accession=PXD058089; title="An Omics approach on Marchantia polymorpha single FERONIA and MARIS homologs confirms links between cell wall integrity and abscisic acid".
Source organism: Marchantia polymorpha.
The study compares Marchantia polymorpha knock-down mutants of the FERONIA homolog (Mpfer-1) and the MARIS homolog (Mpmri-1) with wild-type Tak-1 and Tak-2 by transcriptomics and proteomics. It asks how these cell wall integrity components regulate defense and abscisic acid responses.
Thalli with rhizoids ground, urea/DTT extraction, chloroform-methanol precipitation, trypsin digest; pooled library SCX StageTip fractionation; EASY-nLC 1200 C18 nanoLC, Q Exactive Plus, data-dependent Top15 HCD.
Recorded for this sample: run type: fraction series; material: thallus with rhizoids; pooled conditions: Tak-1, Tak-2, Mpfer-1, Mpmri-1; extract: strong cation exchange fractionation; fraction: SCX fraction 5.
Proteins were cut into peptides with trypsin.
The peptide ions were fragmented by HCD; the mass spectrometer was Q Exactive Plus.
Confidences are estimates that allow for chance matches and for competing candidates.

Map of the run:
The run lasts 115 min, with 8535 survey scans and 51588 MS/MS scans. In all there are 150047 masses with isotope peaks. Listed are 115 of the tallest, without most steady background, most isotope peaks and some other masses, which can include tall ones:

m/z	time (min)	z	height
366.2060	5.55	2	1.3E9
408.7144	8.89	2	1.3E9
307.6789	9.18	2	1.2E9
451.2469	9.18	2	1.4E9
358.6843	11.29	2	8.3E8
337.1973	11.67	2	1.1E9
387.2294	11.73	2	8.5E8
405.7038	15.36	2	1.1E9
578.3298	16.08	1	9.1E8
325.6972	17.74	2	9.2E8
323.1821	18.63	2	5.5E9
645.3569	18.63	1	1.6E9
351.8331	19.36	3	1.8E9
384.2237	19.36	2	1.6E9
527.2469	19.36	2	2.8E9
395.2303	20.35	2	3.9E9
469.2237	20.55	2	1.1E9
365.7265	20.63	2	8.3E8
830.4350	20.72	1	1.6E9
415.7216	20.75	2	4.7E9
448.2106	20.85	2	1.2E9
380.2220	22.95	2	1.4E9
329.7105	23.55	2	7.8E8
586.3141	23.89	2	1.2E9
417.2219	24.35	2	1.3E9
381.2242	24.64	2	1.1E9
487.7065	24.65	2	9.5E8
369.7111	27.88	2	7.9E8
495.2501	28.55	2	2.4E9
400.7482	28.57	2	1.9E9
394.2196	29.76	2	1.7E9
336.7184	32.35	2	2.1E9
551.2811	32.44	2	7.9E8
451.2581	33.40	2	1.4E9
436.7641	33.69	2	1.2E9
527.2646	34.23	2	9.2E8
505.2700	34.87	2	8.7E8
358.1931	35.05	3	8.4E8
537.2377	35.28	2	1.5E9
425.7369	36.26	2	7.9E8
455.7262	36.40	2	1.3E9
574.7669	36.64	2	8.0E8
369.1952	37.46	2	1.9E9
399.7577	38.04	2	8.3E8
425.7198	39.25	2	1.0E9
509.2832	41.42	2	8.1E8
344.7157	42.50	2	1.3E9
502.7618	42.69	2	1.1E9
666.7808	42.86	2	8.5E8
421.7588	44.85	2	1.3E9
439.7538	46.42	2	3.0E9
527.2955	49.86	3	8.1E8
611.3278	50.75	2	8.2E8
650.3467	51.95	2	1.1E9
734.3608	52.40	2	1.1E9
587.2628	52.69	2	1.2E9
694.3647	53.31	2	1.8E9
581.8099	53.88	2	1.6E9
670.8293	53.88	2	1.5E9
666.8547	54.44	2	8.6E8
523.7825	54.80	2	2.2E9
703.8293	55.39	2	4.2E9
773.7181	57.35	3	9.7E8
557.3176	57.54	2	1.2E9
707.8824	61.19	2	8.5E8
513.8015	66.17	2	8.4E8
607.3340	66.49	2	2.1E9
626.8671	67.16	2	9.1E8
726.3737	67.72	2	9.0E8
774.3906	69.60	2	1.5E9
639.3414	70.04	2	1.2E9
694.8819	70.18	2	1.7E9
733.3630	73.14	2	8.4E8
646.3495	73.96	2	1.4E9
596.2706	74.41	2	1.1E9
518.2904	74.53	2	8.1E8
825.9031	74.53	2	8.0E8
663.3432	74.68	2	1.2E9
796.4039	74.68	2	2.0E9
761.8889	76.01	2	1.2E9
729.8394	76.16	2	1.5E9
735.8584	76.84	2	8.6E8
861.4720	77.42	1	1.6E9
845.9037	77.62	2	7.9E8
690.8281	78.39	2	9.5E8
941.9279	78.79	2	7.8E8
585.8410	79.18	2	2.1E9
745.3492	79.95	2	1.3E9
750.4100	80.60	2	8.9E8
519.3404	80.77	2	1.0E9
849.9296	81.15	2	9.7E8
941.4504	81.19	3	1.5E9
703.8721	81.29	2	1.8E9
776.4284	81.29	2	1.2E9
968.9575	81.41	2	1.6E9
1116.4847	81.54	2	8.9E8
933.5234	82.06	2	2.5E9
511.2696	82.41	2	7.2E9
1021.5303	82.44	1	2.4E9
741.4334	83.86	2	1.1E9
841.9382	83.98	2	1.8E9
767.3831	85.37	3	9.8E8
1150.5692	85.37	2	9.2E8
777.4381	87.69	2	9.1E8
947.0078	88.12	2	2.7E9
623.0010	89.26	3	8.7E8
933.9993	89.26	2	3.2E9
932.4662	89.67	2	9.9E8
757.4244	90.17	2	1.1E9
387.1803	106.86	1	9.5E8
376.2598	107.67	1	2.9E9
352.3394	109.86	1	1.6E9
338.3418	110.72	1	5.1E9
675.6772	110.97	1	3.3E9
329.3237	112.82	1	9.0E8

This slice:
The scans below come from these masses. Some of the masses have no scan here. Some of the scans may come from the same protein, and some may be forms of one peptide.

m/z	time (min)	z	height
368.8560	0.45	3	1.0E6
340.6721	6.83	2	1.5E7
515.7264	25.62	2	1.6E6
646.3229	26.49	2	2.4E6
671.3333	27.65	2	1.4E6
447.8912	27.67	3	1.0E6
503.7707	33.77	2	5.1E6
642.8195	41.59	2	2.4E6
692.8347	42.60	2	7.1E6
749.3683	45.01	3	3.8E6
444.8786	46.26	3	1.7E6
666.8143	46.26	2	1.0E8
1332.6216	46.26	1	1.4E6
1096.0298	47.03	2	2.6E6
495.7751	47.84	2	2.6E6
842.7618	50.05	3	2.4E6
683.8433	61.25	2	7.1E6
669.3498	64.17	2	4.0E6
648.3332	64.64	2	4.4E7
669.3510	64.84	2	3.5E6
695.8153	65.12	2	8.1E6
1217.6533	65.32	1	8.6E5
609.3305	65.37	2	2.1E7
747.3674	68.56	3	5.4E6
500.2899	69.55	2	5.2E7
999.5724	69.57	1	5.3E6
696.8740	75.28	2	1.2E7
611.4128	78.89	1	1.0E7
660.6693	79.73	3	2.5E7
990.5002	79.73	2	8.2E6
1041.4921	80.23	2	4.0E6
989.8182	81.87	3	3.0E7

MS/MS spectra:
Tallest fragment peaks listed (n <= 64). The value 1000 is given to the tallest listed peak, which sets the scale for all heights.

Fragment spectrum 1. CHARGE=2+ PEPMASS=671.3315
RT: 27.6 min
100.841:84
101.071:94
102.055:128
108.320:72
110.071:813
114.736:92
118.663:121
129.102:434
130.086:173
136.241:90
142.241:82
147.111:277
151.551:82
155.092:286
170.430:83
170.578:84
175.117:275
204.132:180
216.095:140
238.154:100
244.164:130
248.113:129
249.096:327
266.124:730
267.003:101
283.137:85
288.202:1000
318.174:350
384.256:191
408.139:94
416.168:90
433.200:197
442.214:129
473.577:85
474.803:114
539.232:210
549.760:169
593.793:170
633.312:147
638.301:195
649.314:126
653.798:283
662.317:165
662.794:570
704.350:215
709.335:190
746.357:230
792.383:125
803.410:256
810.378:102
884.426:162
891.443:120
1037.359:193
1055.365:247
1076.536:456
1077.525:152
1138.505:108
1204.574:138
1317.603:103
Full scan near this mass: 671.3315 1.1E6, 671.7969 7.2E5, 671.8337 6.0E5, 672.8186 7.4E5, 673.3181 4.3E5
Leading candidate: HQC[Carbamidomethyl]IVATVDNGK
How sure: 0.99
Could also be: none
Interpreted peaks:
mz,ion
147.111,y1+
204.132,y2+
318.174,y3+
433.200,y4+
633.312,y6+
704.350,y7+
803.410,y8+
1076.536,y10+
1204.574,y11+
266.124,b2+
539.232,b4+
638.301,b5+
709.335,b6+
810.378,b7+
1138.505,b10+
129.102,y1-H2O+
130.086,y1-NH3+
416.168,y4-NH3+
593.793,y11-H2O++
248.113,b2-H2O+
249.096,b2-NH3+
408.139,b3-H2O+
792.383,b7-H2O+
891.443,b8-H2O+
662.317,precursor-H2O++
101.071,Q immonium
110.071,H immonium

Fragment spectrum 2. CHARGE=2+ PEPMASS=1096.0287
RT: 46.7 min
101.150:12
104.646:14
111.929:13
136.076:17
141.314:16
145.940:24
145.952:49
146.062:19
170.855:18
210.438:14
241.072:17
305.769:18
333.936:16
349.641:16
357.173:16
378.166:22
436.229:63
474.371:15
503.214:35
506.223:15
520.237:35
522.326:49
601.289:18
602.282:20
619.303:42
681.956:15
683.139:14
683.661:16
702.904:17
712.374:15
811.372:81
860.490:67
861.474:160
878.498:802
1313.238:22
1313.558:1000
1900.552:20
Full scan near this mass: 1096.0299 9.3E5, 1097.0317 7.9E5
Leading candidate: unknown

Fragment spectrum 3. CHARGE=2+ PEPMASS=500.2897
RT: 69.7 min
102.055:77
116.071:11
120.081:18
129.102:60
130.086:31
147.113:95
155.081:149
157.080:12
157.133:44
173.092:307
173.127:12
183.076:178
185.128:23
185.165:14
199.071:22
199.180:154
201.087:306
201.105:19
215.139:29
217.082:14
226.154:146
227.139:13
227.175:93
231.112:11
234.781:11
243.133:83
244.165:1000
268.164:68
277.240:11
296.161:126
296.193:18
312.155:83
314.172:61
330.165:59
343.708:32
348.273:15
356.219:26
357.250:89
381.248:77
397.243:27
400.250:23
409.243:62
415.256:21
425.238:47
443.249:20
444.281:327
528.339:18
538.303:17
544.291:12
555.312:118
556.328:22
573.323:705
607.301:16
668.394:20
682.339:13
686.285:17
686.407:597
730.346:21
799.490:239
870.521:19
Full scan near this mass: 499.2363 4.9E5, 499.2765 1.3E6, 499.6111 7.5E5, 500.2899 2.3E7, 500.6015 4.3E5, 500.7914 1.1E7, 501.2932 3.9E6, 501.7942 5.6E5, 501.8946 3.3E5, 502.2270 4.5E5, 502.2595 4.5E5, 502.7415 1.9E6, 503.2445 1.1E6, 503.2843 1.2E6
Leading candidate: EALLESLPK
How sure: 0.99
Could also be: none
Interpreted peaks:
mz,ion
147.113,y1+
244.165,y2+
357.250,y3+
444.281,y4+
573.323,y5+
686.407,y6+
343.708,y6++
799.490,y7+
400.250,y7++
870.521,y8+
201.087,b2+
314.172,b3+
129.102,y1-H2O+
130.086,y1-NH3+
226.154,y2-H2O+
227.139,y2-NH3+
555.312,y5-H2O+
668.394,y6-H2O+
183.076,b2-H2O+
296.161,b3-H2O+
409.243,b4-H2O+
102.055,a1+
173.092,a2+
157.133,int AL-CO
185.128,int AL
199.071,int ES-H2O
199.180,int LL-CO
215.139,int LE-CO
217.082,int ES
227.175,int LL
243.133,int LE
312.155,int LES-H2O
330.165,int LES
356.219,int LLE
443.249,int LLES

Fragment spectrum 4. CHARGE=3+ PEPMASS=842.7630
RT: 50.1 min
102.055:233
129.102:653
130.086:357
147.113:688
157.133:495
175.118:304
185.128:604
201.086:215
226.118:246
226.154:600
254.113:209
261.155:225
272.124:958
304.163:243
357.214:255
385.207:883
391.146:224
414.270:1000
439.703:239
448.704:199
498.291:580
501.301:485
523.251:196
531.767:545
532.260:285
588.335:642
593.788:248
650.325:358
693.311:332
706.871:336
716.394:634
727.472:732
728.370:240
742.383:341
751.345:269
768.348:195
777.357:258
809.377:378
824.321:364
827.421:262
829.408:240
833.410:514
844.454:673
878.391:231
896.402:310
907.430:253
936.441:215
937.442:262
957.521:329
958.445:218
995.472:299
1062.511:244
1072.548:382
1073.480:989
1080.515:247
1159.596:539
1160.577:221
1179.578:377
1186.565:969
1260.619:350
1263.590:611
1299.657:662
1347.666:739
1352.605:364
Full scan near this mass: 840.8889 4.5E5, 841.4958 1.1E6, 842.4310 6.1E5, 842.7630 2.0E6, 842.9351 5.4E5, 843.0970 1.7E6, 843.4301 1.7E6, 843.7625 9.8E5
Leading candidate: LAPKPDNQESVSTSDIQQSSPAVK
How sure: 0.99
Could also be: none
Interpreted peaks:
mz,ion
147.113,y1+
414.270,y4+
501.301,y5+
588.335,y6+
716.394,y7+
844.454,y8+
957.521,y9+
1072.548,y10+
1159.596,y11+
1260.619,y12+
1347.666,y13+
185.128,b2+
1080.515,b10+
1179.578,b11+
129.102,y1-H2O+
130.086,y1-NH3+
827.421,y8-NH3+
1062.511,b10-H2O+
531.767,b10-H2O++
532.260,b10-NH3++
833.410,b16-NH3++
157.133,a2+
391.146,int STSD
102.055,E immonium
Another precursor seems to contribute: EAALLIDETHSTAANK (2+), giving b2+ 201.086, y2+ 261.155, b3+ 272.124, b4+ 385.207, b5+ 498.291, y7+ 728.370, y8+ 829.408, y10+ 1073.480, y11+ 1186.565

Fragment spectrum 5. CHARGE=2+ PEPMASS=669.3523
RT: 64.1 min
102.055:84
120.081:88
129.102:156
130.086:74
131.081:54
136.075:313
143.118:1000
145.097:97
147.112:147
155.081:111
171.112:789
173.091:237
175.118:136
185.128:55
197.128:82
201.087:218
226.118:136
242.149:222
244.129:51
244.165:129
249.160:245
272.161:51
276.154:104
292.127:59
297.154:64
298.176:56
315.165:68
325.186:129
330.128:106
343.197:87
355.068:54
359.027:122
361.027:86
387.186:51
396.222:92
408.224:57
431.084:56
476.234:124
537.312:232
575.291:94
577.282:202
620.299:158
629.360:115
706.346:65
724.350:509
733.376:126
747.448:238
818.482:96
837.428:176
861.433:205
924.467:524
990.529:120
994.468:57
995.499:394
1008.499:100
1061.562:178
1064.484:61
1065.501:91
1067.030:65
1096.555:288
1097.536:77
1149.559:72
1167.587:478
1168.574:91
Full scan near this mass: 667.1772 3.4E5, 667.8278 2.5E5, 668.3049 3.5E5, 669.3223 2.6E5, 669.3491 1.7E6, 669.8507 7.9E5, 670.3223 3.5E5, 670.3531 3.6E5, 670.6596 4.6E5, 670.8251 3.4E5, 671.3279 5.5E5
Leading candidate: AVATASIFTAEEK
How sure: 0.99
Could also be: none
Interpreted peaks:
mz,ion
147.112,y1+
276.154,y2+
476.234,y4+
577.282,y5+
724.350,y6+
837.428,y7+
924.467,y8+
995.499,y9+
1096.555,y10+
1167.587,y11+
171.112,b2+
242.149,b3+
343.197,b4+
129.102,y1-H2O+
130.086,y1-NH3+
387.186,y3-H2O+
575.291,y11-H2O++
325.186,b4-H2O+
396.222,b5-H2O+
143.118,a2+
145.097,int AT-CO
155.081,int AT-H2O
173.091,int AT
201.087,int AE
226.118,int ATA-H2O
244.129,int ATA
272.161,int VAT
330.128,int AEE
102.055,E immonium
120.081,F immonium

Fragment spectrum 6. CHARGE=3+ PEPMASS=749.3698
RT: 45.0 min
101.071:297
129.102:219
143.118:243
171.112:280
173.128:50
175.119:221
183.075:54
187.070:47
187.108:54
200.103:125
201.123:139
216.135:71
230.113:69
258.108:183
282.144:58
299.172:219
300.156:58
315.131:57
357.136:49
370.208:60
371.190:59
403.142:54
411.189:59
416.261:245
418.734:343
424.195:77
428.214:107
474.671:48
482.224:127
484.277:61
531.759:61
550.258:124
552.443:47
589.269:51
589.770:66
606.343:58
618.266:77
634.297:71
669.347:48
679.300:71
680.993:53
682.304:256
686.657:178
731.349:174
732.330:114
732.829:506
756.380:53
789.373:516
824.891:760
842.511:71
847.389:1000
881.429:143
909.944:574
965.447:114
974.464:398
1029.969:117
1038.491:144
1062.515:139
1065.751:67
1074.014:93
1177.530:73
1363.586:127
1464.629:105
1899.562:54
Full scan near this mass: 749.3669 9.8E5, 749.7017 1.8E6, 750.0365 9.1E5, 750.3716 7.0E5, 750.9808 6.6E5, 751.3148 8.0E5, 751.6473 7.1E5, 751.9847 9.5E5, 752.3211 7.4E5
Leading candidate: VAQEGLALTGEDSKPAEGGSSSR
How sure: 0.99
Could also be: none
Interpreted peaks:
mz,ion
175.119,y1+
550.258,y6+
679.300,y7+
847.389,y9+
424.195,y9++
1062.515,y11+
531.759,y11++
1177.530,y12+
589.269,y12++
1363.586,y14+
682.304,y14++
1464.629,y15+
732.829,y15++
789.373,y16++
824.891,y17++
881.429,y18++
909.944,y19++
974.464,y20++
1038.491,y21++
1074.014,y22++
171.112,b2+
299.172,b3+
428.214,b4+
669.347,b7+
732.330,y8-H2O+
965.447,y20-H2O++
1029.969,y21-NH3++
282.144,b3-NH3+
411.189,b4-NH3+
143.118,a2+
187.070,int EG
200.103,int AQ
216.135,int SK
230.113,int QE-CO
258.108,int QE
300.156,int EGL
315.131,int QEG
371.190,int EGLA
403.142,int TGED
101.071,Q immonium
589.770,y12++ 13C

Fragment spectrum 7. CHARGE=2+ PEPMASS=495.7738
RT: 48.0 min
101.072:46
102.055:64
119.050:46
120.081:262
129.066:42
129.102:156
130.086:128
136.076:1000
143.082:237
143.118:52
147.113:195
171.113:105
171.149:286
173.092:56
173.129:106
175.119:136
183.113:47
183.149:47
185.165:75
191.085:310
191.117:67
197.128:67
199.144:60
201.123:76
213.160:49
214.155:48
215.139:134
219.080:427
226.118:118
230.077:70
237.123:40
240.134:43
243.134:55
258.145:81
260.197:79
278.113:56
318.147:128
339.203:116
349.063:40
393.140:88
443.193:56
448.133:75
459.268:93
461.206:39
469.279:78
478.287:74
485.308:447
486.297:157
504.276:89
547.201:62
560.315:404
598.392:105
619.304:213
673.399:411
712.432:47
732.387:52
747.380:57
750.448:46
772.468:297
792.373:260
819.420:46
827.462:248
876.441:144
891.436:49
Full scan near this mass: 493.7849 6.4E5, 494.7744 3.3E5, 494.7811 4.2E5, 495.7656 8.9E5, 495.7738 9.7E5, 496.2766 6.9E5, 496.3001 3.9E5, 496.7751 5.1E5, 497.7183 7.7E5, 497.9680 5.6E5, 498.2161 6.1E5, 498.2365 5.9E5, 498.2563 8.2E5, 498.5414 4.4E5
Leading candidate: SMVLTAVNR
How sure: 0.99
Could also be: none
Interpreted peaks:
mz,ion
175.119,y1+
459.268,y4+
560.315,y5+
673.399,y6+
772.468,y7+
219.080,b2+
318.147,b3+
191.085,a2+

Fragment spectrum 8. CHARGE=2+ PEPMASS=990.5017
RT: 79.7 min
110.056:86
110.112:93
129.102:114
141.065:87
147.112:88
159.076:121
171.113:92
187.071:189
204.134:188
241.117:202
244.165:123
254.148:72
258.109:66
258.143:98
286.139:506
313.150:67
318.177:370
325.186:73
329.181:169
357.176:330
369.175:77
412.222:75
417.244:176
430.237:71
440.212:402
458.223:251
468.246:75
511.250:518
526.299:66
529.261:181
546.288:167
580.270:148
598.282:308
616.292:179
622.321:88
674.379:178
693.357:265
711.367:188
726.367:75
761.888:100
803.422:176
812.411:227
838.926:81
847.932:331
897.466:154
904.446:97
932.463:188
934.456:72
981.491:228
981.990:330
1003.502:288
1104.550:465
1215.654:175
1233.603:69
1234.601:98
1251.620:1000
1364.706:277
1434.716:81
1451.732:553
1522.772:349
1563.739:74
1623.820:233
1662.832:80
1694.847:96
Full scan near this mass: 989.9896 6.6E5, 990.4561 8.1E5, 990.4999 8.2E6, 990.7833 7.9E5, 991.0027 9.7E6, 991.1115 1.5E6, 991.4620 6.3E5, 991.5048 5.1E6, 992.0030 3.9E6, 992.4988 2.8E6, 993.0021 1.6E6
Leading candidate: N[Deamidated]AVATASIFTAEEKEVNGK
How sure: 0.99
Could also be: none
Interpreted peaks:
mz,ion
147.112,y1+
204.134,y2+
318.177,y3+
417.244,y4+
546.288,y5+
674.379,y6+
803.422,y7+
932.463,y8+
1003.502,y9+
1104.550,y10+
1251.620,y11+
1364.706,y12+
1451.732,y13+
726.367,y13++
1522.772,y14+
761.888,y14++
1623.820,y15+
812.411,y15++
1694.847,y16+
847.932,y16++
897.466,y17++
187.071,b2+
286.139,b3+
357.176,b4+
458.223,b5+
529.261,b6+
616.292,b7+
1434.716,b14+
1563.739,b15+
1662.832,b16+
129.102,y1-H2O+
1233.603,y11-H2O+
1234.601,y11-NH3+
838.926,y16-H2O++
440.212,b5-H2O+
511.250,b6-H2O+
598.282,b7-H2O+
711.367,b8-H2O+
159.076,a2+
258.143,a3+
329.181,a4+
981.491,precursor-H2O++
981.990,precursor-NH3++
171.113,int AV

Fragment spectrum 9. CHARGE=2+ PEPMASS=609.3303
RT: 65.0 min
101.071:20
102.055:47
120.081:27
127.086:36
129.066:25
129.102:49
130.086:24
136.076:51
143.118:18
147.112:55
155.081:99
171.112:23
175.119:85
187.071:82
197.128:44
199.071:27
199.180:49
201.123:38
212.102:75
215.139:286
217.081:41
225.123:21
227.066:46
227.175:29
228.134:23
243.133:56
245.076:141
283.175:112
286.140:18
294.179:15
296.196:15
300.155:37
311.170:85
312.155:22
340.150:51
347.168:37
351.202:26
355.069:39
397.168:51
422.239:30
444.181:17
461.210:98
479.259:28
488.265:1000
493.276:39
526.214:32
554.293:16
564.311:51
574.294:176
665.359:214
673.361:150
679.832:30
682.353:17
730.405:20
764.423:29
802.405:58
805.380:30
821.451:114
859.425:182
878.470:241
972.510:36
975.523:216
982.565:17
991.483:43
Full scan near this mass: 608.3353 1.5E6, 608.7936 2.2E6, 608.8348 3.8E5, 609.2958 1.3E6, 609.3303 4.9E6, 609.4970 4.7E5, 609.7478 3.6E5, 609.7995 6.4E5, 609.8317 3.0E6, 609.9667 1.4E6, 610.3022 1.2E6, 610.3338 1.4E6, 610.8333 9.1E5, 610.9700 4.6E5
Leading candidate: EIPGGVTAAAGFK
How sure: 0.99
Could also be: none
Interpreted peaks:
mz,ion
147.112,y1+
294.179,y2+
351.202,y3+
422.239,y4+
493.276,y5+
564.311,y6+
665.359,y7+
764.423,y8+
821.451,y9+
878.470,y10+
975.523,y11+
488.265,y11++
243.133,b2+
129.102,y1-H2O+
130.086,y1-NH3+
479.259,y11-H2O++
225.123,b2-H2O+
102.055,a1+
215.139,a2+
101.071,int AG-CO
127.086,int PG-CO
129.066,int AG
155.081,int PG
201.123,int VT
212.102,int PGG
311.170,int PGGV
347.168,int AAGF
120.081,F immonium

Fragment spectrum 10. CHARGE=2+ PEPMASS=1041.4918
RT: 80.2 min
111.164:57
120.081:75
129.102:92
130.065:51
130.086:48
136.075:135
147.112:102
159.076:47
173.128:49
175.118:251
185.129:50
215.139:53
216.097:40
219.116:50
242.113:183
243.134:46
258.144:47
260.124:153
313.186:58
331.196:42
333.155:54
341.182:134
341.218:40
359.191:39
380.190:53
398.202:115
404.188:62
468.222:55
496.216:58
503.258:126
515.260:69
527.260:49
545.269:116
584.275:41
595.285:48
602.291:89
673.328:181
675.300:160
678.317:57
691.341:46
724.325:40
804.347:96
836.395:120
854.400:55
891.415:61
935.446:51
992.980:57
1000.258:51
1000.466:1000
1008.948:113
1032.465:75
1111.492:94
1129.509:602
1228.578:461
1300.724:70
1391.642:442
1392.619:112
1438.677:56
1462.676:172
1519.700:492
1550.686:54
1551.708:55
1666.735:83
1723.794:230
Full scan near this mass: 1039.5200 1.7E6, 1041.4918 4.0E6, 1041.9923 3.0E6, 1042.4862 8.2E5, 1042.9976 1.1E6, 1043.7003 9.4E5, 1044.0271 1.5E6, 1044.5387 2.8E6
Leading candidate: SATVGFGAYVEPVEGDVNDR
How sure: 0.99
Could also be: none
Interpreted peaks:
mz,ion
175.118,y1+
404.188,y3+
503.258,y4+
675.300,y6+
804.347,y7+
1000.466,y9+
1129.509,y10+
1228.578,y11+
1391.642,y12+
1462.676,y13+
1519.700,y14+
1723.794,y16+
159.076,b2+
260.124,b3+
359.191,b4+
691.341,b8+
854.400,b9+
1111.492,y10-H2O+
242.113,b3-H2O+
341.182,b4-H2O+
398.202,b5-H2O+
545.269,b6-H2O+
602.291,b7-H2O+
673.328,b8-H2O+
836.395,b9-H2O+
331.196,a4+
258.144,int TVG
333.155,int GFGA
120.081,F immonium
136.075,Y immonium

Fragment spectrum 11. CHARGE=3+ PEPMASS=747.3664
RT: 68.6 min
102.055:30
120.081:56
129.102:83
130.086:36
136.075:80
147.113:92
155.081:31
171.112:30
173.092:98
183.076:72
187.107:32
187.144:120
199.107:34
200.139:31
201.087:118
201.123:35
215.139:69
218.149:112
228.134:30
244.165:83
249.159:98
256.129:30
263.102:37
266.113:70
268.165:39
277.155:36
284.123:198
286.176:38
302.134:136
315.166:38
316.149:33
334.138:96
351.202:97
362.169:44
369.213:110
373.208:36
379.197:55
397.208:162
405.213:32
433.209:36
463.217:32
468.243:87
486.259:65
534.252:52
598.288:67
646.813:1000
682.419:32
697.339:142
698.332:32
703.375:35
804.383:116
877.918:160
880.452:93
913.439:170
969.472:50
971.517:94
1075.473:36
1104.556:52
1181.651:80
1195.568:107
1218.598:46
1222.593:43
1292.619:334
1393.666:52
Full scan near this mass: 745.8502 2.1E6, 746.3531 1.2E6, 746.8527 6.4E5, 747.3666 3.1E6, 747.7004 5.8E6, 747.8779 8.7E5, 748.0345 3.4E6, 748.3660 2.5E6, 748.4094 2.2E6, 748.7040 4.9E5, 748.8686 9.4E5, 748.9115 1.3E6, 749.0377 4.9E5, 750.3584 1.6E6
Leading candidate: EATIAFDVTPPEHETNNGVAK
How sure: 0.99
Could also be: none
Interpreted peaks:
mz,ion
147.113,y1+
218.149,y2+
703.375,y7+
969.472,y9+
1195.568,y11+
598.288,y11++
1292.619,y12+
646.813,y12++
1393.666,y13+
697.339,y13++
804.383,y15++
877.918,y16++
913.439,y17++
201.087,b2+
302.134,b3+
486.259,b5+
129.102,y1-H2O+
130.086,y1-NH3+
200.139,y2-H2O+
201.123,y2-NH3+
183.076,b2-H2O+
284.123,b3-H2O+
397.208,b4-H2O+
468.243,b5-H2O+
102.055,a1+
173.092,a2+
171.112,int VA
187.144,int TI-CO
199.107,int TP
215.139,int TI
228.134,int GVA
263.102,int FD
268.165,int ATI-H2O
286.176,int ATI
316.149,int DVT
334.138,int AFD
362.169,int FDV
433.209,int AFDV
463.217,int FDVT
120.081,F immonium

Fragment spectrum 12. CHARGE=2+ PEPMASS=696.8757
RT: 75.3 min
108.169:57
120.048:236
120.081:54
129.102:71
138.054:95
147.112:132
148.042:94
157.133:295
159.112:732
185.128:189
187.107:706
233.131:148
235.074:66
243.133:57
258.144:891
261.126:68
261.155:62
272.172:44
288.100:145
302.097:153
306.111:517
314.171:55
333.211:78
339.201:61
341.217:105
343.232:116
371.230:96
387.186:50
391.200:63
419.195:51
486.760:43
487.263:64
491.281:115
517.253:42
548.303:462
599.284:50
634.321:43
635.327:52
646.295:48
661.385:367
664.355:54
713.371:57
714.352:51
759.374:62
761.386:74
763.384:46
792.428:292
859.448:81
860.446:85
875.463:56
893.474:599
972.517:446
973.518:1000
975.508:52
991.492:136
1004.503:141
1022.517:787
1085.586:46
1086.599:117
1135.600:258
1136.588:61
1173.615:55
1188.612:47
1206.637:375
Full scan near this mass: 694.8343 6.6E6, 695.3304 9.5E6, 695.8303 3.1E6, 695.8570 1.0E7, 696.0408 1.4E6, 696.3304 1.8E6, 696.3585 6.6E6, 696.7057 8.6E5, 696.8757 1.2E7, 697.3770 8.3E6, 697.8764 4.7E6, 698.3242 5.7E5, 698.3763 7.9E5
Leading candidate: SVAIETMIGGTSVK
How sure: 0.99
Could also be: none
Interpreted peaks:
mz,ion
147.112,y1+
333.211,y3+
491.281,y5+
548.303,y6+
661.385,y7+
792.428,y8+
893.474,y9+
1022.517,y10+
1135.600,y11+
1206.637,y12+
187.107,b2+
258.144,b3+
371.230,b4+
129.102,y1-H2O+
875.463,y9-H2O+
1004.503,y10-H2O+
714.352,b7-H2O+
159.112,a2+
343.232,a4+
157.133,int AI-CO
185.128,int AI
243.133,int IE
314.171,int AIE
Another precursor seems to contribute: ASM[Oxidation]IPLQMELGGK (2+), giving y3+ 261.155, b3+ 306.111, b4+ 419.195, y6+ 634.321, y9+ 972.517

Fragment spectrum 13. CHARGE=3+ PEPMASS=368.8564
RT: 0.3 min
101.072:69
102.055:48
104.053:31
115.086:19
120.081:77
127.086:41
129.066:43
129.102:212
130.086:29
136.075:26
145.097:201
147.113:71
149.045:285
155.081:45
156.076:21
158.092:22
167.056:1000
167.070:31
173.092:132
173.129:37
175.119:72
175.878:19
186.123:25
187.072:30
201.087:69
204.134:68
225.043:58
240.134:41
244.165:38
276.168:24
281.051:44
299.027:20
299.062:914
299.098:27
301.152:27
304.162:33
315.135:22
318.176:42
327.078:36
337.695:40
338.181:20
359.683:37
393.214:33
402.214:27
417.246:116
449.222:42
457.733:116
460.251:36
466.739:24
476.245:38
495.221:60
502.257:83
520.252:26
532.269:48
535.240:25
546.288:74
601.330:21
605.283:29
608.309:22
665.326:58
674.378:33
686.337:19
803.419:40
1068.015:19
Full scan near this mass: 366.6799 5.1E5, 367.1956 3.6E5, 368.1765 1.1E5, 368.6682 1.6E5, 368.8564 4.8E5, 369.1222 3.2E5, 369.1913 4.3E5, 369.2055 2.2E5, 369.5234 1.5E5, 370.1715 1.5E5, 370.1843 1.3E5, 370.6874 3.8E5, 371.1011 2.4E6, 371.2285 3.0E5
Relative to scan 8, this peptide measures about 875.44 Da lighter. Shared peaks include that scan's y1+, y2+, y3+, y4+, y5+, y6+ and y7+.
Leading candidate: TAEEKEVNGK
How sure: 0.99
Could also be: none
Interpreted peaks:
mz,ion
147.113,y1+
204.134,y2+
318.176,y3+
417.246,y4+
546.288,y5+
674.378,y6+
337.695,y6++
803.419,y7+
402.214,y7++
466.739,y8++
502.257,y9++
173.092,b2+
129.102,y1-H2O+
130.086,y1-NH3+
186.123,y2-H2O+
301.152,y3-NH3+
393.214,y7-H2O++
457.733,y8-H2O++
155.081,b2-H2O+
145.097,a2+
102.055,E immonium

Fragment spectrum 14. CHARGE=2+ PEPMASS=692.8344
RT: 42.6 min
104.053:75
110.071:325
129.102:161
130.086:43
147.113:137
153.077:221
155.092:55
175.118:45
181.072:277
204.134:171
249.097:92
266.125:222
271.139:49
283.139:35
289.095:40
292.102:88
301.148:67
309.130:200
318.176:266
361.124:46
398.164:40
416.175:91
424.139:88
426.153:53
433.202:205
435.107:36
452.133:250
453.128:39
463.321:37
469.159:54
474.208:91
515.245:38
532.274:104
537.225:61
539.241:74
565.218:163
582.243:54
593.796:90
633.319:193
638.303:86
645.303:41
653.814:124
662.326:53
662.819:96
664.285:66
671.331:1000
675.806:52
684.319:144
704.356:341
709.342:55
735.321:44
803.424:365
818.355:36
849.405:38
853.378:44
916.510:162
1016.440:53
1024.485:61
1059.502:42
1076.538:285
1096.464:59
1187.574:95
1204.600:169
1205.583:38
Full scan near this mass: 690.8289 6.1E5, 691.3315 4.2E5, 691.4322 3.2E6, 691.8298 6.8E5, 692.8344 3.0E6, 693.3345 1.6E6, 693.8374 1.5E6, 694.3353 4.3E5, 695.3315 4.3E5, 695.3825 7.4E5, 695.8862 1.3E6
Relative to scan 1, the neutral mass is about 43.01 Da heavier. The peaks in common include that scan's y2+, y3+, y4+, y6+, y7+, y8+, y10+ and y11+. Moved by the same mass: scan 1's b2+ to 309.130, b4+ to 582.243.
Leading candidate: [Carbamyl]-HQC[Carbamidomethyl]IVATVDNGK
How sure: 0.90
Could also be: none
Interpreted peaks:
mz,ion
147.113,y1+
204.134,y2+
318.176,y3+
433.202,y4+
532.274,y5+
633.319,y6+
704.356,y7+
803.424,y8+
916.510,y9+
1076.538,y10+
1204.600,y11+
181.072,b1+
309.130,b2+
469.159,b3+
582.243,b4+
129.102,y1-H2O+
130.086,y1-NH3+
301.148,y3-NH3+
416.175,y4-NH3+
515.245,y5-NH3+
1187.574,y11-NH3+
593.796,y11-H2O++
292.102,b2-NH3+
452.133,b3-NH3+
565.218,b4-NH3+
664.285,b5-NH3+
735.321,b6-NH3+
153.077,a1+
684.319,precursor-NH3++
289.095,int QC[Carbamidomethyl]
110.071,H immonium

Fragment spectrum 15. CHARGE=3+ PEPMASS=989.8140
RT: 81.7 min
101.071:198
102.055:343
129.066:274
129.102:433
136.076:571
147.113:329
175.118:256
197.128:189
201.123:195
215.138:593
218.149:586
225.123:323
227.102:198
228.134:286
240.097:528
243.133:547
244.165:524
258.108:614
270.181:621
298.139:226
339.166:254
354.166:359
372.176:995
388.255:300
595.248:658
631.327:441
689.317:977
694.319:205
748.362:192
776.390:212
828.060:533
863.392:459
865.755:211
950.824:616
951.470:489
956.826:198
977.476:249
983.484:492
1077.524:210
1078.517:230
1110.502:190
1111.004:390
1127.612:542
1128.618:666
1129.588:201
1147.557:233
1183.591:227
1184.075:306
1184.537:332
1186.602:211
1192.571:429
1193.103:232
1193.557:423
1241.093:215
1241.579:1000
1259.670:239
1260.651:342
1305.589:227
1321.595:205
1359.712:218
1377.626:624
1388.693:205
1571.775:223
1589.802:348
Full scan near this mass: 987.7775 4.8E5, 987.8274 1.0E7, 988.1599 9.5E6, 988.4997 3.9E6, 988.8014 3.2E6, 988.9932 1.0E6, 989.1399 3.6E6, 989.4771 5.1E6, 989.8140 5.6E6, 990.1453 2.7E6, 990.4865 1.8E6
Leading candidate: GVLINAGQANAATGDAGYQDTLDC[Carbamidomethyl]AEAVAK at M+3
How sure: 0.70
Could also be: GVLINAGQANAATGDAGYQ[Deamidated]DTLDC[Carbamidomethyl]AEAVAK at M+2 (prob. 0.10); another sequence or form (prob. 0.20)
Interpreted peaks under the best match:
mz,ion
147.113,y1+
218.149,y2+
388.255,y4+
748.362,y7+
863.392,y8+
1077.524,y10+
270.181,b3+
201.123,y2-NH3+
129.102,a2+
101.071,Q immonium
102.055,E immonium
136.076,Y immonium

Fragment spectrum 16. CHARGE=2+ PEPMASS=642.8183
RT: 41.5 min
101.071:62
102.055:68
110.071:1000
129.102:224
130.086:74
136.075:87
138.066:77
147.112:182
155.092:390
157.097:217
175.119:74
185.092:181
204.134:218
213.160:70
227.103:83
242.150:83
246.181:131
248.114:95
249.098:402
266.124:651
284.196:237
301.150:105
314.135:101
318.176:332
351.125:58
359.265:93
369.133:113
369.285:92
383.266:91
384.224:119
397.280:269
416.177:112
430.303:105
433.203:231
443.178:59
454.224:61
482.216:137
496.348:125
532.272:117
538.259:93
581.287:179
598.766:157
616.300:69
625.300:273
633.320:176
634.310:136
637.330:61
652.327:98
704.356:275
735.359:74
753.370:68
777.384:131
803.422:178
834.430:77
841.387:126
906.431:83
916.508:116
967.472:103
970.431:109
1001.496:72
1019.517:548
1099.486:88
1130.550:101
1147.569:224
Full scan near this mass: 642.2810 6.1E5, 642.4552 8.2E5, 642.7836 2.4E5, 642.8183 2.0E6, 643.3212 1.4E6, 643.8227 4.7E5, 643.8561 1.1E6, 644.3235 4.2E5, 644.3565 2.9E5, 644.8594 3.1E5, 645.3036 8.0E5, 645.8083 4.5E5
Relative to scan 1, the neutral mass is about 57.03 Da lighter. Shared peaks include scan 1's b2+, y1+, y2+, y3+, y4+, y6+, y7+ and y8+. Moved by the same mass: scan 1's b4+ to 482.216, b5+ to 581.287, y10+ to 1019.517, y11+ to 1147.569.
Leading candidate: HQCIVATVDNGK
How sure: 0.90
Could also be: none
Interpreted peaks:
mz,ion
147.112,y1+
204.134,y2+
318.176,y3+
433.203,y4+
532.272,y5+
633.320,y6+
704.356,y7+
803.422,y8+
916.508,y9+
1019.517,y10+
1147.569,y11+
266.124,b2+
369.133,b3+
482.216,b4+
581.287,b5+
652.327,b6+
753.370,b7+
967.472,b9+
129.102,y1-H2O+
130.086,y1-NH3+
301.150,y3-NH3+
416.177,y4-NH3+
1001.496,y10-H2O+
1130.550,y11-NH3+
248.114,b2-H2O+
249.098,b2-NH3+
351.125,b3-H2O+
735.359,b7-H2O+
834.430,b8-H2O+
454.224,a4+
634.310,precursor-NH3++
213.160,int IV
284.196,int IVA
101.071,Q immonium
110.071,H immonium

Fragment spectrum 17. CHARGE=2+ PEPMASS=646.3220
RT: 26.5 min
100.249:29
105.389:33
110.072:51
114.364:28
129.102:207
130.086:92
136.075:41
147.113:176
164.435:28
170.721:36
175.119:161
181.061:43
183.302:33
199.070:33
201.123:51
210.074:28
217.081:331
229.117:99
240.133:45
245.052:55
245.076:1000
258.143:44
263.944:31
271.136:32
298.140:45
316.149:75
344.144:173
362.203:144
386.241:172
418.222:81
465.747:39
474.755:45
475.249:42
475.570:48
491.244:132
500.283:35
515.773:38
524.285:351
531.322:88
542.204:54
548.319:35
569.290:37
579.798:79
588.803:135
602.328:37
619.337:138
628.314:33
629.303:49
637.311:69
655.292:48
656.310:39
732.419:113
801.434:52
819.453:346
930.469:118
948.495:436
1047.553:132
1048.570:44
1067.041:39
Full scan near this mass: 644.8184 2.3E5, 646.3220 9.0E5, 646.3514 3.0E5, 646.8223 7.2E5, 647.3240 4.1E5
Leading candidate: DEVESLKESQK
How sure: 0.99
Could also be: none
Interpreted peaks:
mz,ion
147.113,y1+
362.203,y3+
491.244,y4+
619.337,y5+
732.419,y6+
819.453,y7+
948.495,y8+
474.755,y8++
1047.553,y9+
524.285,y9++
588.803,y10++
245.076,b2+
344.144,b3+
129.102,y1-H2O+
130.086,y1-NH3+
258.143,y2-NH3+
801.434,y7-H2O+
465.747,y8-H2O++
515.773,y9-NH3++
579.798,y10-H2O++
542.204,b5-H2O+
655.292,b6-H2O+
217.081,a2+
316.149,a3+
637.311,precursor-H2O++
201.123,int SL
229.117,int EV

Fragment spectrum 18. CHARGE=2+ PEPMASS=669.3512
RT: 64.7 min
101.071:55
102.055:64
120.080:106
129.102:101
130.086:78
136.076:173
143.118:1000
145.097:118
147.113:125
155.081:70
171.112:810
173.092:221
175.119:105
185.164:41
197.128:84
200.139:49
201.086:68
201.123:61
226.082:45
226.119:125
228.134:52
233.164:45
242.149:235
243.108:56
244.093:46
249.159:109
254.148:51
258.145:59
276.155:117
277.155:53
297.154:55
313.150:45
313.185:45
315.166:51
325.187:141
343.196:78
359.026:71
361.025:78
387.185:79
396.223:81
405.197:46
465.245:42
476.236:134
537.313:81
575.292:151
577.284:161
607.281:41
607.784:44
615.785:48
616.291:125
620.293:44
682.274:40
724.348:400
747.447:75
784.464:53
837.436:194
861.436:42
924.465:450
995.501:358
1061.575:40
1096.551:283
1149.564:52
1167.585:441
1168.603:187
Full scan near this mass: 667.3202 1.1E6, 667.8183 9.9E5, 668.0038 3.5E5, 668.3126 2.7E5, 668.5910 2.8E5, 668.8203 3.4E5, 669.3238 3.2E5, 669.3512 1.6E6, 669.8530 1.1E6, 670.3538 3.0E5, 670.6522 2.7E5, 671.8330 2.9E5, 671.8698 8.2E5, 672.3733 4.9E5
Same precursor as scan 5. Shared peaks include that scan's y4+, y5+, y6+, y7+, y8+, y9+, y10+ and y11+.
Leading candidate: AVATASIFTAEEK
How sure: 0.99
Could also be: none
Interpreted peaks:
mz,ion
147.113,y1+
276.155,y2+
405.197,y3+
476.236,y4+
577.284,y5+
724.348,y6+
837.436,y7+
924.465,y8+
995.501,y9+
1096.551,y10+
1167.585,y11+
171.112,b2+
242.149,b3+
343.196,b4+
129.102,y1-H2O+
130.086,y1-NH3+
258.145,y2-H2O+
387.185,y3-H2O+
575.292,y11-H2O++
325.187,b4-H2O+
396.223,b5-H2O+
143.118,a2+
145.097,int AT-CO
155.081,int AT-H2O
173.092,int AT
201.086,int AE
201.123,int SI
102.055,E immonium
120.080,F immonium

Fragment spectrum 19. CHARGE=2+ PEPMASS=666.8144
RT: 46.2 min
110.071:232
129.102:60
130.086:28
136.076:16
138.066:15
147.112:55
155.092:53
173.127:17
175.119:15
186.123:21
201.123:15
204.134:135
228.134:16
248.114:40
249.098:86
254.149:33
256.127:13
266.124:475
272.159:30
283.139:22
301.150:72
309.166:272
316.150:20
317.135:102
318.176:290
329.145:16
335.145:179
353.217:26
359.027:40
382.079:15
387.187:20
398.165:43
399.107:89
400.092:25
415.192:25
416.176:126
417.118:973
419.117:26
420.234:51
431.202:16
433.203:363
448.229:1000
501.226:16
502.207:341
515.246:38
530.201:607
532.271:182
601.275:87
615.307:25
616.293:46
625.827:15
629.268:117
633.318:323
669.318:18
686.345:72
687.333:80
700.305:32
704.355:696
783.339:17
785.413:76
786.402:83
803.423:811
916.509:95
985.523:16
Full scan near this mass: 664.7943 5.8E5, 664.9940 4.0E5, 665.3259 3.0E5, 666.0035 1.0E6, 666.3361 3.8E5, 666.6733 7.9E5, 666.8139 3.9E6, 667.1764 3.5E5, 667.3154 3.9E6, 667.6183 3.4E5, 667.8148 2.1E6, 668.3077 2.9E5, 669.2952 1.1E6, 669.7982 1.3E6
Compared with scan 1, this peptide measures about 9.03 Da lighter. Recurring here: that scan's b2+, y1+, y2+, y3+, y4+, y6+, y7+ and y8+. Moved by the same mass: scan 1's b4+ to 530.201, b5+ to 629.268, b6+ to 700.305.
Leading candidate: HQC[Trioxidation]IVATVDNGK
How sure: 0.90
Could also be: none
Interpreted peaks:
mz,ion
147.112,y1+
204.134,y2+
318.176,y3+
433.203,y4+
532.271,y5+
633.318,y6+
704.355,y7+
803.423,y8+
916.509,y9+
266.124,b2+
417.118,b3+
530.201,b4+
629.268,b5+
700.305,b6+
129.102,y1-H2O+
130.086,y1-NH3+
186.123,y2-H2O+
301.150,y3-NH3+
415.192,y4-H2O+
416.176,y4-NH3+
515.246,y5-NH3+
615.307,y6-H2O+
616.293,y6-NH3+
686.345,y7-H2O+
687.333,y7-NH3+
785.413,y8-H2O+
786.402,y8-NH3+
248.114,b2-H2O+
249.098,b2-NH3+
399.107,b3-H2O+
400.092,b3-NH3+
783.339,b7-H2O+
502.207,a4+
601.275,a5+
173.127,int TV-CO
201.123,int TV
254.149,int VAT-H2O
272.159,int VAT
316.150,int TVD
329.145,int VDN
387.187,int ATVD
110.071,H immonium

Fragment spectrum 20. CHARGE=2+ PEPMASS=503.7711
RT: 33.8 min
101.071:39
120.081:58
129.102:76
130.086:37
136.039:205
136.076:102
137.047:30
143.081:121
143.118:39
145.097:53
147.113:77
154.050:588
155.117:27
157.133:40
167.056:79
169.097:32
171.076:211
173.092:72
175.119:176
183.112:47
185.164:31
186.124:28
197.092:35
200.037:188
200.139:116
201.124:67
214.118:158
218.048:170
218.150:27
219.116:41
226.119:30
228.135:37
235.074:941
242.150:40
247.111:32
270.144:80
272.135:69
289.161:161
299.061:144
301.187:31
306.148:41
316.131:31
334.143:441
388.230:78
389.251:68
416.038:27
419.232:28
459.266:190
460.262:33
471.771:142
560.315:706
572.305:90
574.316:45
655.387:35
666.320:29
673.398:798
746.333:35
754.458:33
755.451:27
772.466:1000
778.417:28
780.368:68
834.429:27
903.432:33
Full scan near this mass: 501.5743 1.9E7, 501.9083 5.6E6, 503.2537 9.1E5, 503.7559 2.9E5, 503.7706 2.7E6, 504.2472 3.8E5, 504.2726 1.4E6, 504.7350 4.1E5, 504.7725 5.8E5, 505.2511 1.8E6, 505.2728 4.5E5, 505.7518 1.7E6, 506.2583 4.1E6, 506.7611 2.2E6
Relative to scan 7, this peptide measures about 15.99 Da heavier. The peaks in common include scan 7's y1+, y4+, y5+, y6+ and y7+. Moved by the same mass: that scan's b2+ to 235.074, b3+ to 334.143.
Leading candidate: SM[Oxidation]VLTAVNR
How sure: 0.99
Could also be: none
Interpreted peaks:
mz,ion
175.119,y1+
289.161,y2+
388.230,y3+
459.266,y4+
560.315,y5+
673.398,y6+
772.466,y7+
235.074,b2+
334.143,b3+
272.135,y2-NH3+
655.387,y6-H2O+
754.458,y7-H2O+
171.076,b2-CH4SO+
270.144,b3-CH4SO+
316.131,b3-H2O+
306.148,a3+
471.771,precursor-CH4SO++
145.097,int TA-CO
173.092,int TA
186.124,int VN-CO
214.118,int VN
219.116,int M[Oxidation]V-CO
247.111,int M[Oxidation]V

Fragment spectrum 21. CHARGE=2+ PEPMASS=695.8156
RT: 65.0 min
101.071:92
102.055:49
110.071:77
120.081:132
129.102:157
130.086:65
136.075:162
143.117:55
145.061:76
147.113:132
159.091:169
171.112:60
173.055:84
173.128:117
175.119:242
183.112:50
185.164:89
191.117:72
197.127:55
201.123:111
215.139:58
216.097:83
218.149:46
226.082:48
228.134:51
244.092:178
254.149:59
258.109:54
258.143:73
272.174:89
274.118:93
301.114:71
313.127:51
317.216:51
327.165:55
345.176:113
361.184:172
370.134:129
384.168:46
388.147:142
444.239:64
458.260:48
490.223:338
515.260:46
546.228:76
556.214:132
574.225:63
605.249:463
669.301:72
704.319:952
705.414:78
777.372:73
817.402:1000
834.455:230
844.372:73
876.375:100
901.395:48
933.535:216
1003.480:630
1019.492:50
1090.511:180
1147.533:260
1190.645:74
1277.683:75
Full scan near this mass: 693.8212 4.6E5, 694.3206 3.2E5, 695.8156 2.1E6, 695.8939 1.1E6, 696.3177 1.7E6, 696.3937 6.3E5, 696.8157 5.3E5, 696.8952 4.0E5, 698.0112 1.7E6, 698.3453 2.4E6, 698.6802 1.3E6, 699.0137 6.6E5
Leading candidate: GDAGSWIVDEGER
How sure: 0.99
Could also be: none
Interpreted peaks:
mz,ion
175.119,y1+
361.184,y3+
490.223,y4+
605.249,y5+
704.319,y6+
817.402,y7+
1003.480,y8+
1090.511,y9+
1147.533,y10+
173.055,b2+
244.092,b3+
301.114,b4+
388.147,b5+
574.225,b6+
901.395,b9+
226.082,b3-H2O+
370.134,b5-H2O+
556.214,b6-H2O+
669.301,b7-H2O+
145.061,a2+
216.097,a3+
546.228,a6+
274.118,int SW
102.055,E immonium
159.091,W immonium
Another precursor seems to contribute: ISSGLVETSSIVAK (2+), giving y1+ 147.113, b2+ 201.123, y2+ 218.149, y3+ 317.216, b4+ 345.176, b5+ 458.260, y7+ 705.414, y8+ 834.455, y13+ 1277.683

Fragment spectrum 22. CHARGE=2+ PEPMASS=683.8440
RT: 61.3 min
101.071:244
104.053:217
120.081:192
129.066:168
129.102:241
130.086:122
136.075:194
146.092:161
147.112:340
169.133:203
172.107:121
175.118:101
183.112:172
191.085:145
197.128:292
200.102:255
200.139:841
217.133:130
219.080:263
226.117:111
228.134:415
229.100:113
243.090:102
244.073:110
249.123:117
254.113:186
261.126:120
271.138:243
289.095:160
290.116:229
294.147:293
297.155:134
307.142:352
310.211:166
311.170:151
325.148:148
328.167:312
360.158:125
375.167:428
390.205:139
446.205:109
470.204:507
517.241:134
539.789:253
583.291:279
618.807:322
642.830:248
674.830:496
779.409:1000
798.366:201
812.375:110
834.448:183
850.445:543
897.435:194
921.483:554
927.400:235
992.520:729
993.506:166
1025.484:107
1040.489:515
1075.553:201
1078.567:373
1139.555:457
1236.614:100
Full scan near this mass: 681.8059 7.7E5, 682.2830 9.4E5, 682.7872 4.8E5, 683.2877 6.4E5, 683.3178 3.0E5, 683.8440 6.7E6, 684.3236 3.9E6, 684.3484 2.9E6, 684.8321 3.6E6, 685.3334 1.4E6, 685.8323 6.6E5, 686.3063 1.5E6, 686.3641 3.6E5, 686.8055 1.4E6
Leading candidate: NLM[Oxidation]AAAPVIYC[Carbamidomethyl]K
How sure: 0.99
Could also be: none
Interpreted peaks:
mz,ion
147.112,y1+
307.142,y2+
470.204,y3+
583.291,y4+
779.409,y6+
390.205,y6++
850.445,y7+
921.483,y8+
992.520,y9+
1139.555,y10+
228.134,b2+
375.167,b3+
446.205,b4+
517.241,b5+
129.102,y1-H2O+
130.086,y1-NH3+
290.116,y2-NH3+
1075.553,y10-CH4SO+
311.170,b3-CH4SO+
200.139,a2+
169.133,int PV-CO
191.085,int M[Oxidation]A-CO
197.128,int PV
219.080,int M[Oxidation]A
261.126,int LM[Oxidation]
310.211,int PVI
104.053,M immonium
136.075,Y immonium

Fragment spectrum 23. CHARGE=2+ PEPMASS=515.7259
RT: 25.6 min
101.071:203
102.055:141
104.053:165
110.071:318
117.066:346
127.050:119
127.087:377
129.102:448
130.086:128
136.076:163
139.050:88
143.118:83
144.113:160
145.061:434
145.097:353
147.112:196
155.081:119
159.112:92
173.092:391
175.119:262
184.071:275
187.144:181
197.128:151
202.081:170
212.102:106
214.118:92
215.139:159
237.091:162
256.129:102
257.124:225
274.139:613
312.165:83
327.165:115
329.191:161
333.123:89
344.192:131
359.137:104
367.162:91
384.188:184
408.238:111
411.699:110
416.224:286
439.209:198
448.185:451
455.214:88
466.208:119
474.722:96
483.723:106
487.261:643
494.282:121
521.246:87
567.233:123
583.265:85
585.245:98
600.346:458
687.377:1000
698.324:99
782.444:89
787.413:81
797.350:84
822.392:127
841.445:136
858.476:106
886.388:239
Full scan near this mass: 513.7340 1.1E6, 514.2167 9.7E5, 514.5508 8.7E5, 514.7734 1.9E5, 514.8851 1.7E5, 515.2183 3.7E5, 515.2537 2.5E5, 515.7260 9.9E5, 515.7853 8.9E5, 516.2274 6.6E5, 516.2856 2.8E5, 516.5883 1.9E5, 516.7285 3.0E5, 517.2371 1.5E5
Leading candidate: GSGMIHPNM[Oxidation]A
How sure: 0.99
Could also be: none
Interpreted peaks:
mz,ion
237.091,y2+
448.185,y4+
585.245,y5+
698.324,y6+
886.388,y8+
145.061,b2+
202.081,b3+
333.123,b4+
583.265,b6+
173.092,y2-CH4SO+
384.188,y4-CH4SO+
521.246,y5-CH4SO+
822.392,y8-CH4SO+
127.050,b2-H2O+
184.071,b3-H2O+
117.066,a2+
483.723,precursor-CH4SO++
359.137,int PNM[Oxidation]
439.209,int GMIH
104.053,M immonium
110.071,H immonium

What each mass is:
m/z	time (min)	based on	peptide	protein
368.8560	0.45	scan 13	TAEEKEVNGK	23 kDa subunit of oxygen evolving system of photosystem II (A0A176W9F6)
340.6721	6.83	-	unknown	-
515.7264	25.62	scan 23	GSGMIHPNM[Oxidation]A	Arginine biosynthesis bifunctional protein ArgJ, chloroplastic (A0A176WEK2)
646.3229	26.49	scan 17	DEVESLKESQK	UspA domain-containing protein (A0A176W8X8)
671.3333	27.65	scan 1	HQC[Carbamidomethyl]IVATVDNGK	23 kDa subunit of oxygen evolving system of photosystem II (A0A176W9F6)
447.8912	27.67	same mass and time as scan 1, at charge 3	HQC[Carbamidomethyl]IVATVDNGK	23 kDa subunit of oxygen evolving system of photosystem II (A0A176W9F6)
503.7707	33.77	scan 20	SM[Oxidation]VLTAVNR	Arginine biosynthesis bifunctional protein ArgJ, chloroplastic (A0A176WEK2)
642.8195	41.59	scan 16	HQCIVATVDNGK	23 kDa subunit of oxygen evolving system of photosystem II (A0A176W9F6)
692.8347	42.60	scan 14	[Carbamyl]-HQC[Carbamidomethyl]IVATVDNGK	23 kDa subunit of oxygen evolving system of photosystem II (A0A176W9F6)
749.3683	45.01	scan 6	VAQEGLALTGEDSKPAEGGSSSR	SURP and G-patch domain-containing protein 1-like protein (A0A176VSC8)
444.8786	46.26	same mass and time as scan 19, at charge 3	HQC[Trioxidation]IVATVDNGK	23 kDa subunit of oxygen evolving system of photosystem II (A0A176W9F6)
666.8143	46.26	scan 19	HQC[Trioxidation]IVATVDNGK	23 kDa subunit of oxygen evolving system of photosystem II (A0A176W9F6)
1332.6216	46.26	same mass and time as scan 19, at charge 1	HQC[Trioxidation]IVATVDNGK	23 kDa subunit of oxygen evolving system of photosystem II (A0A176W9F6)
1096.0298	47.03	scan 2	unknown	-
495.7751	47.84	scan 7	SMVLTAVNR	Arginine biosynthesis bifunctional protein ArgJ, chloroplastic (A0A176WEK2)
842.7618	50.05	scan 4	LAPKPDNQESVSTSDIQQSSPAVK	SURP and G-patch domain-containing protein 1-like protein (A0A176VSC8)
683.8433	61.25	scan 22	NLM[Oxidation]AAAPVIYC[Carbamidomethyl]K	Arginine biosynthesis bifunctional protein ArgJ, chloroplastic (A0A176WEK2)
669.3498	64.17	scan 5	AVATASIFTAEEK	23 kDa subunit of oxygen evolving system of photosystem II (A0A176W9F6)
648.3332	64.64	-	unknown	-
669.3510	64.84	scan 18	AVATASIFTAEEK	23 kDa subunit of oxygen evolving system of photosystem II (A0A176W9F6)
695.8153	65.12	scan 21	GDAGSWIVDEGER	UspA domain-containing protein (A0A176W8X8)
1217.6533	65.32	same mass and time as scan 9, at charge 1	EIPGGVTAAAGFK	Arginine biosynthesis bifunctional protein ArgJ, chloroplastic (A0A176WEK2)
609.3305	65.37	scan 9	EIPGGVTAAAGFK	Arginine biosynthesis bifunctional protein ArgJ, chloroplastic (A0A176WEK2)
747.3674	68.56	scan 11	EATIAFDVTPPEHETNNGVAK	UspA domain-containing protein (A0A176W8X8)
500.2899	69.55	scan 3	EALLESLPK	Arginine biosynthesis bifunctional protein ArgJ, chloroplastic (A0A176WEK2)
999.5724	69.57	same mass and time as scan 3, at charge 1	EALLESLPK	Arginine biosynthesis bifunctional protein ArgJ, chloroplastic (A0A176WEK2)
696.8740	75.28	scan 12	SVAIETMIGGTSVK	Arginine biosynthesis bifunctional protein ArgJ, chloroplastic (A0A176WEK2)
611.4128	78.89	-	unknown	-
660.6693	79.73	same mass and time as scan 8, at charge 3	N[Deamidated]AVATASIFTAEEKEVNGK	23 kDa subunit of oxygen evolving system of photosystem II (A0A176W9F6)
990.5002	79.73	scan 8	N[Deamidated]AVATASIFTAEEKEVNGK	23 kDa subunit of oxygen evolving system of photosystem II (A0A176W9F6)
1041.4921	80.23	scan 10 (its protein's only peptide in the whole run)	SATVGFGAYVEPVEGDVNDR	NAD(P)-binding domain-containing protein (A0A2R6X8M7) (rests on one peptide)
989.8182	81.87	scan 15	GVLINAGQANAATGDAGYQDTLDC[Carbamidomethyl]AEAVAK at M+3 (uncertain)	Arginine biosynthesis bifunctional protein ArgJ, chloroplastic (A0A176WEK2)

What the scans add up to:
- Scans 1, 5, 8, 13, 14, 16, 18 and 19: 4 peptides of 23 kDa subunit of oxygen evolving system of photosystem II (AXG93_509s1060, A0A176W9F6). These scans cover residues 327-345 and 365-376 of its 407 residues.
- Scans 3, 7, 9, 12, 15, 20, 22 and 23: 7 peptides of Arginine biosynthesis bifunctional protein ArgJ, chloroplastic (AXG93_1502s1210, A0A176WEK2). These scans cover residues 94-106, 141-152, 163-192, 216-224, 252-265, 272-281 and 300-308 of its 501 residues.
- Scans 4 and 6: 2 peptides of SURP and G-patch domain-containing protein 1-like protein (AXG93_4776s1390, A0A176VSC8). These scans cover residues 32-55 and 184-206 of its 445 residues.
- Scans 11, 17 and 21: 3 peptides of UspA domain-containing protein (AXG93_702s1030, A0A176W8X8). These scans cover residues 135-147, 271-281 and 361-381 of its 385 residues.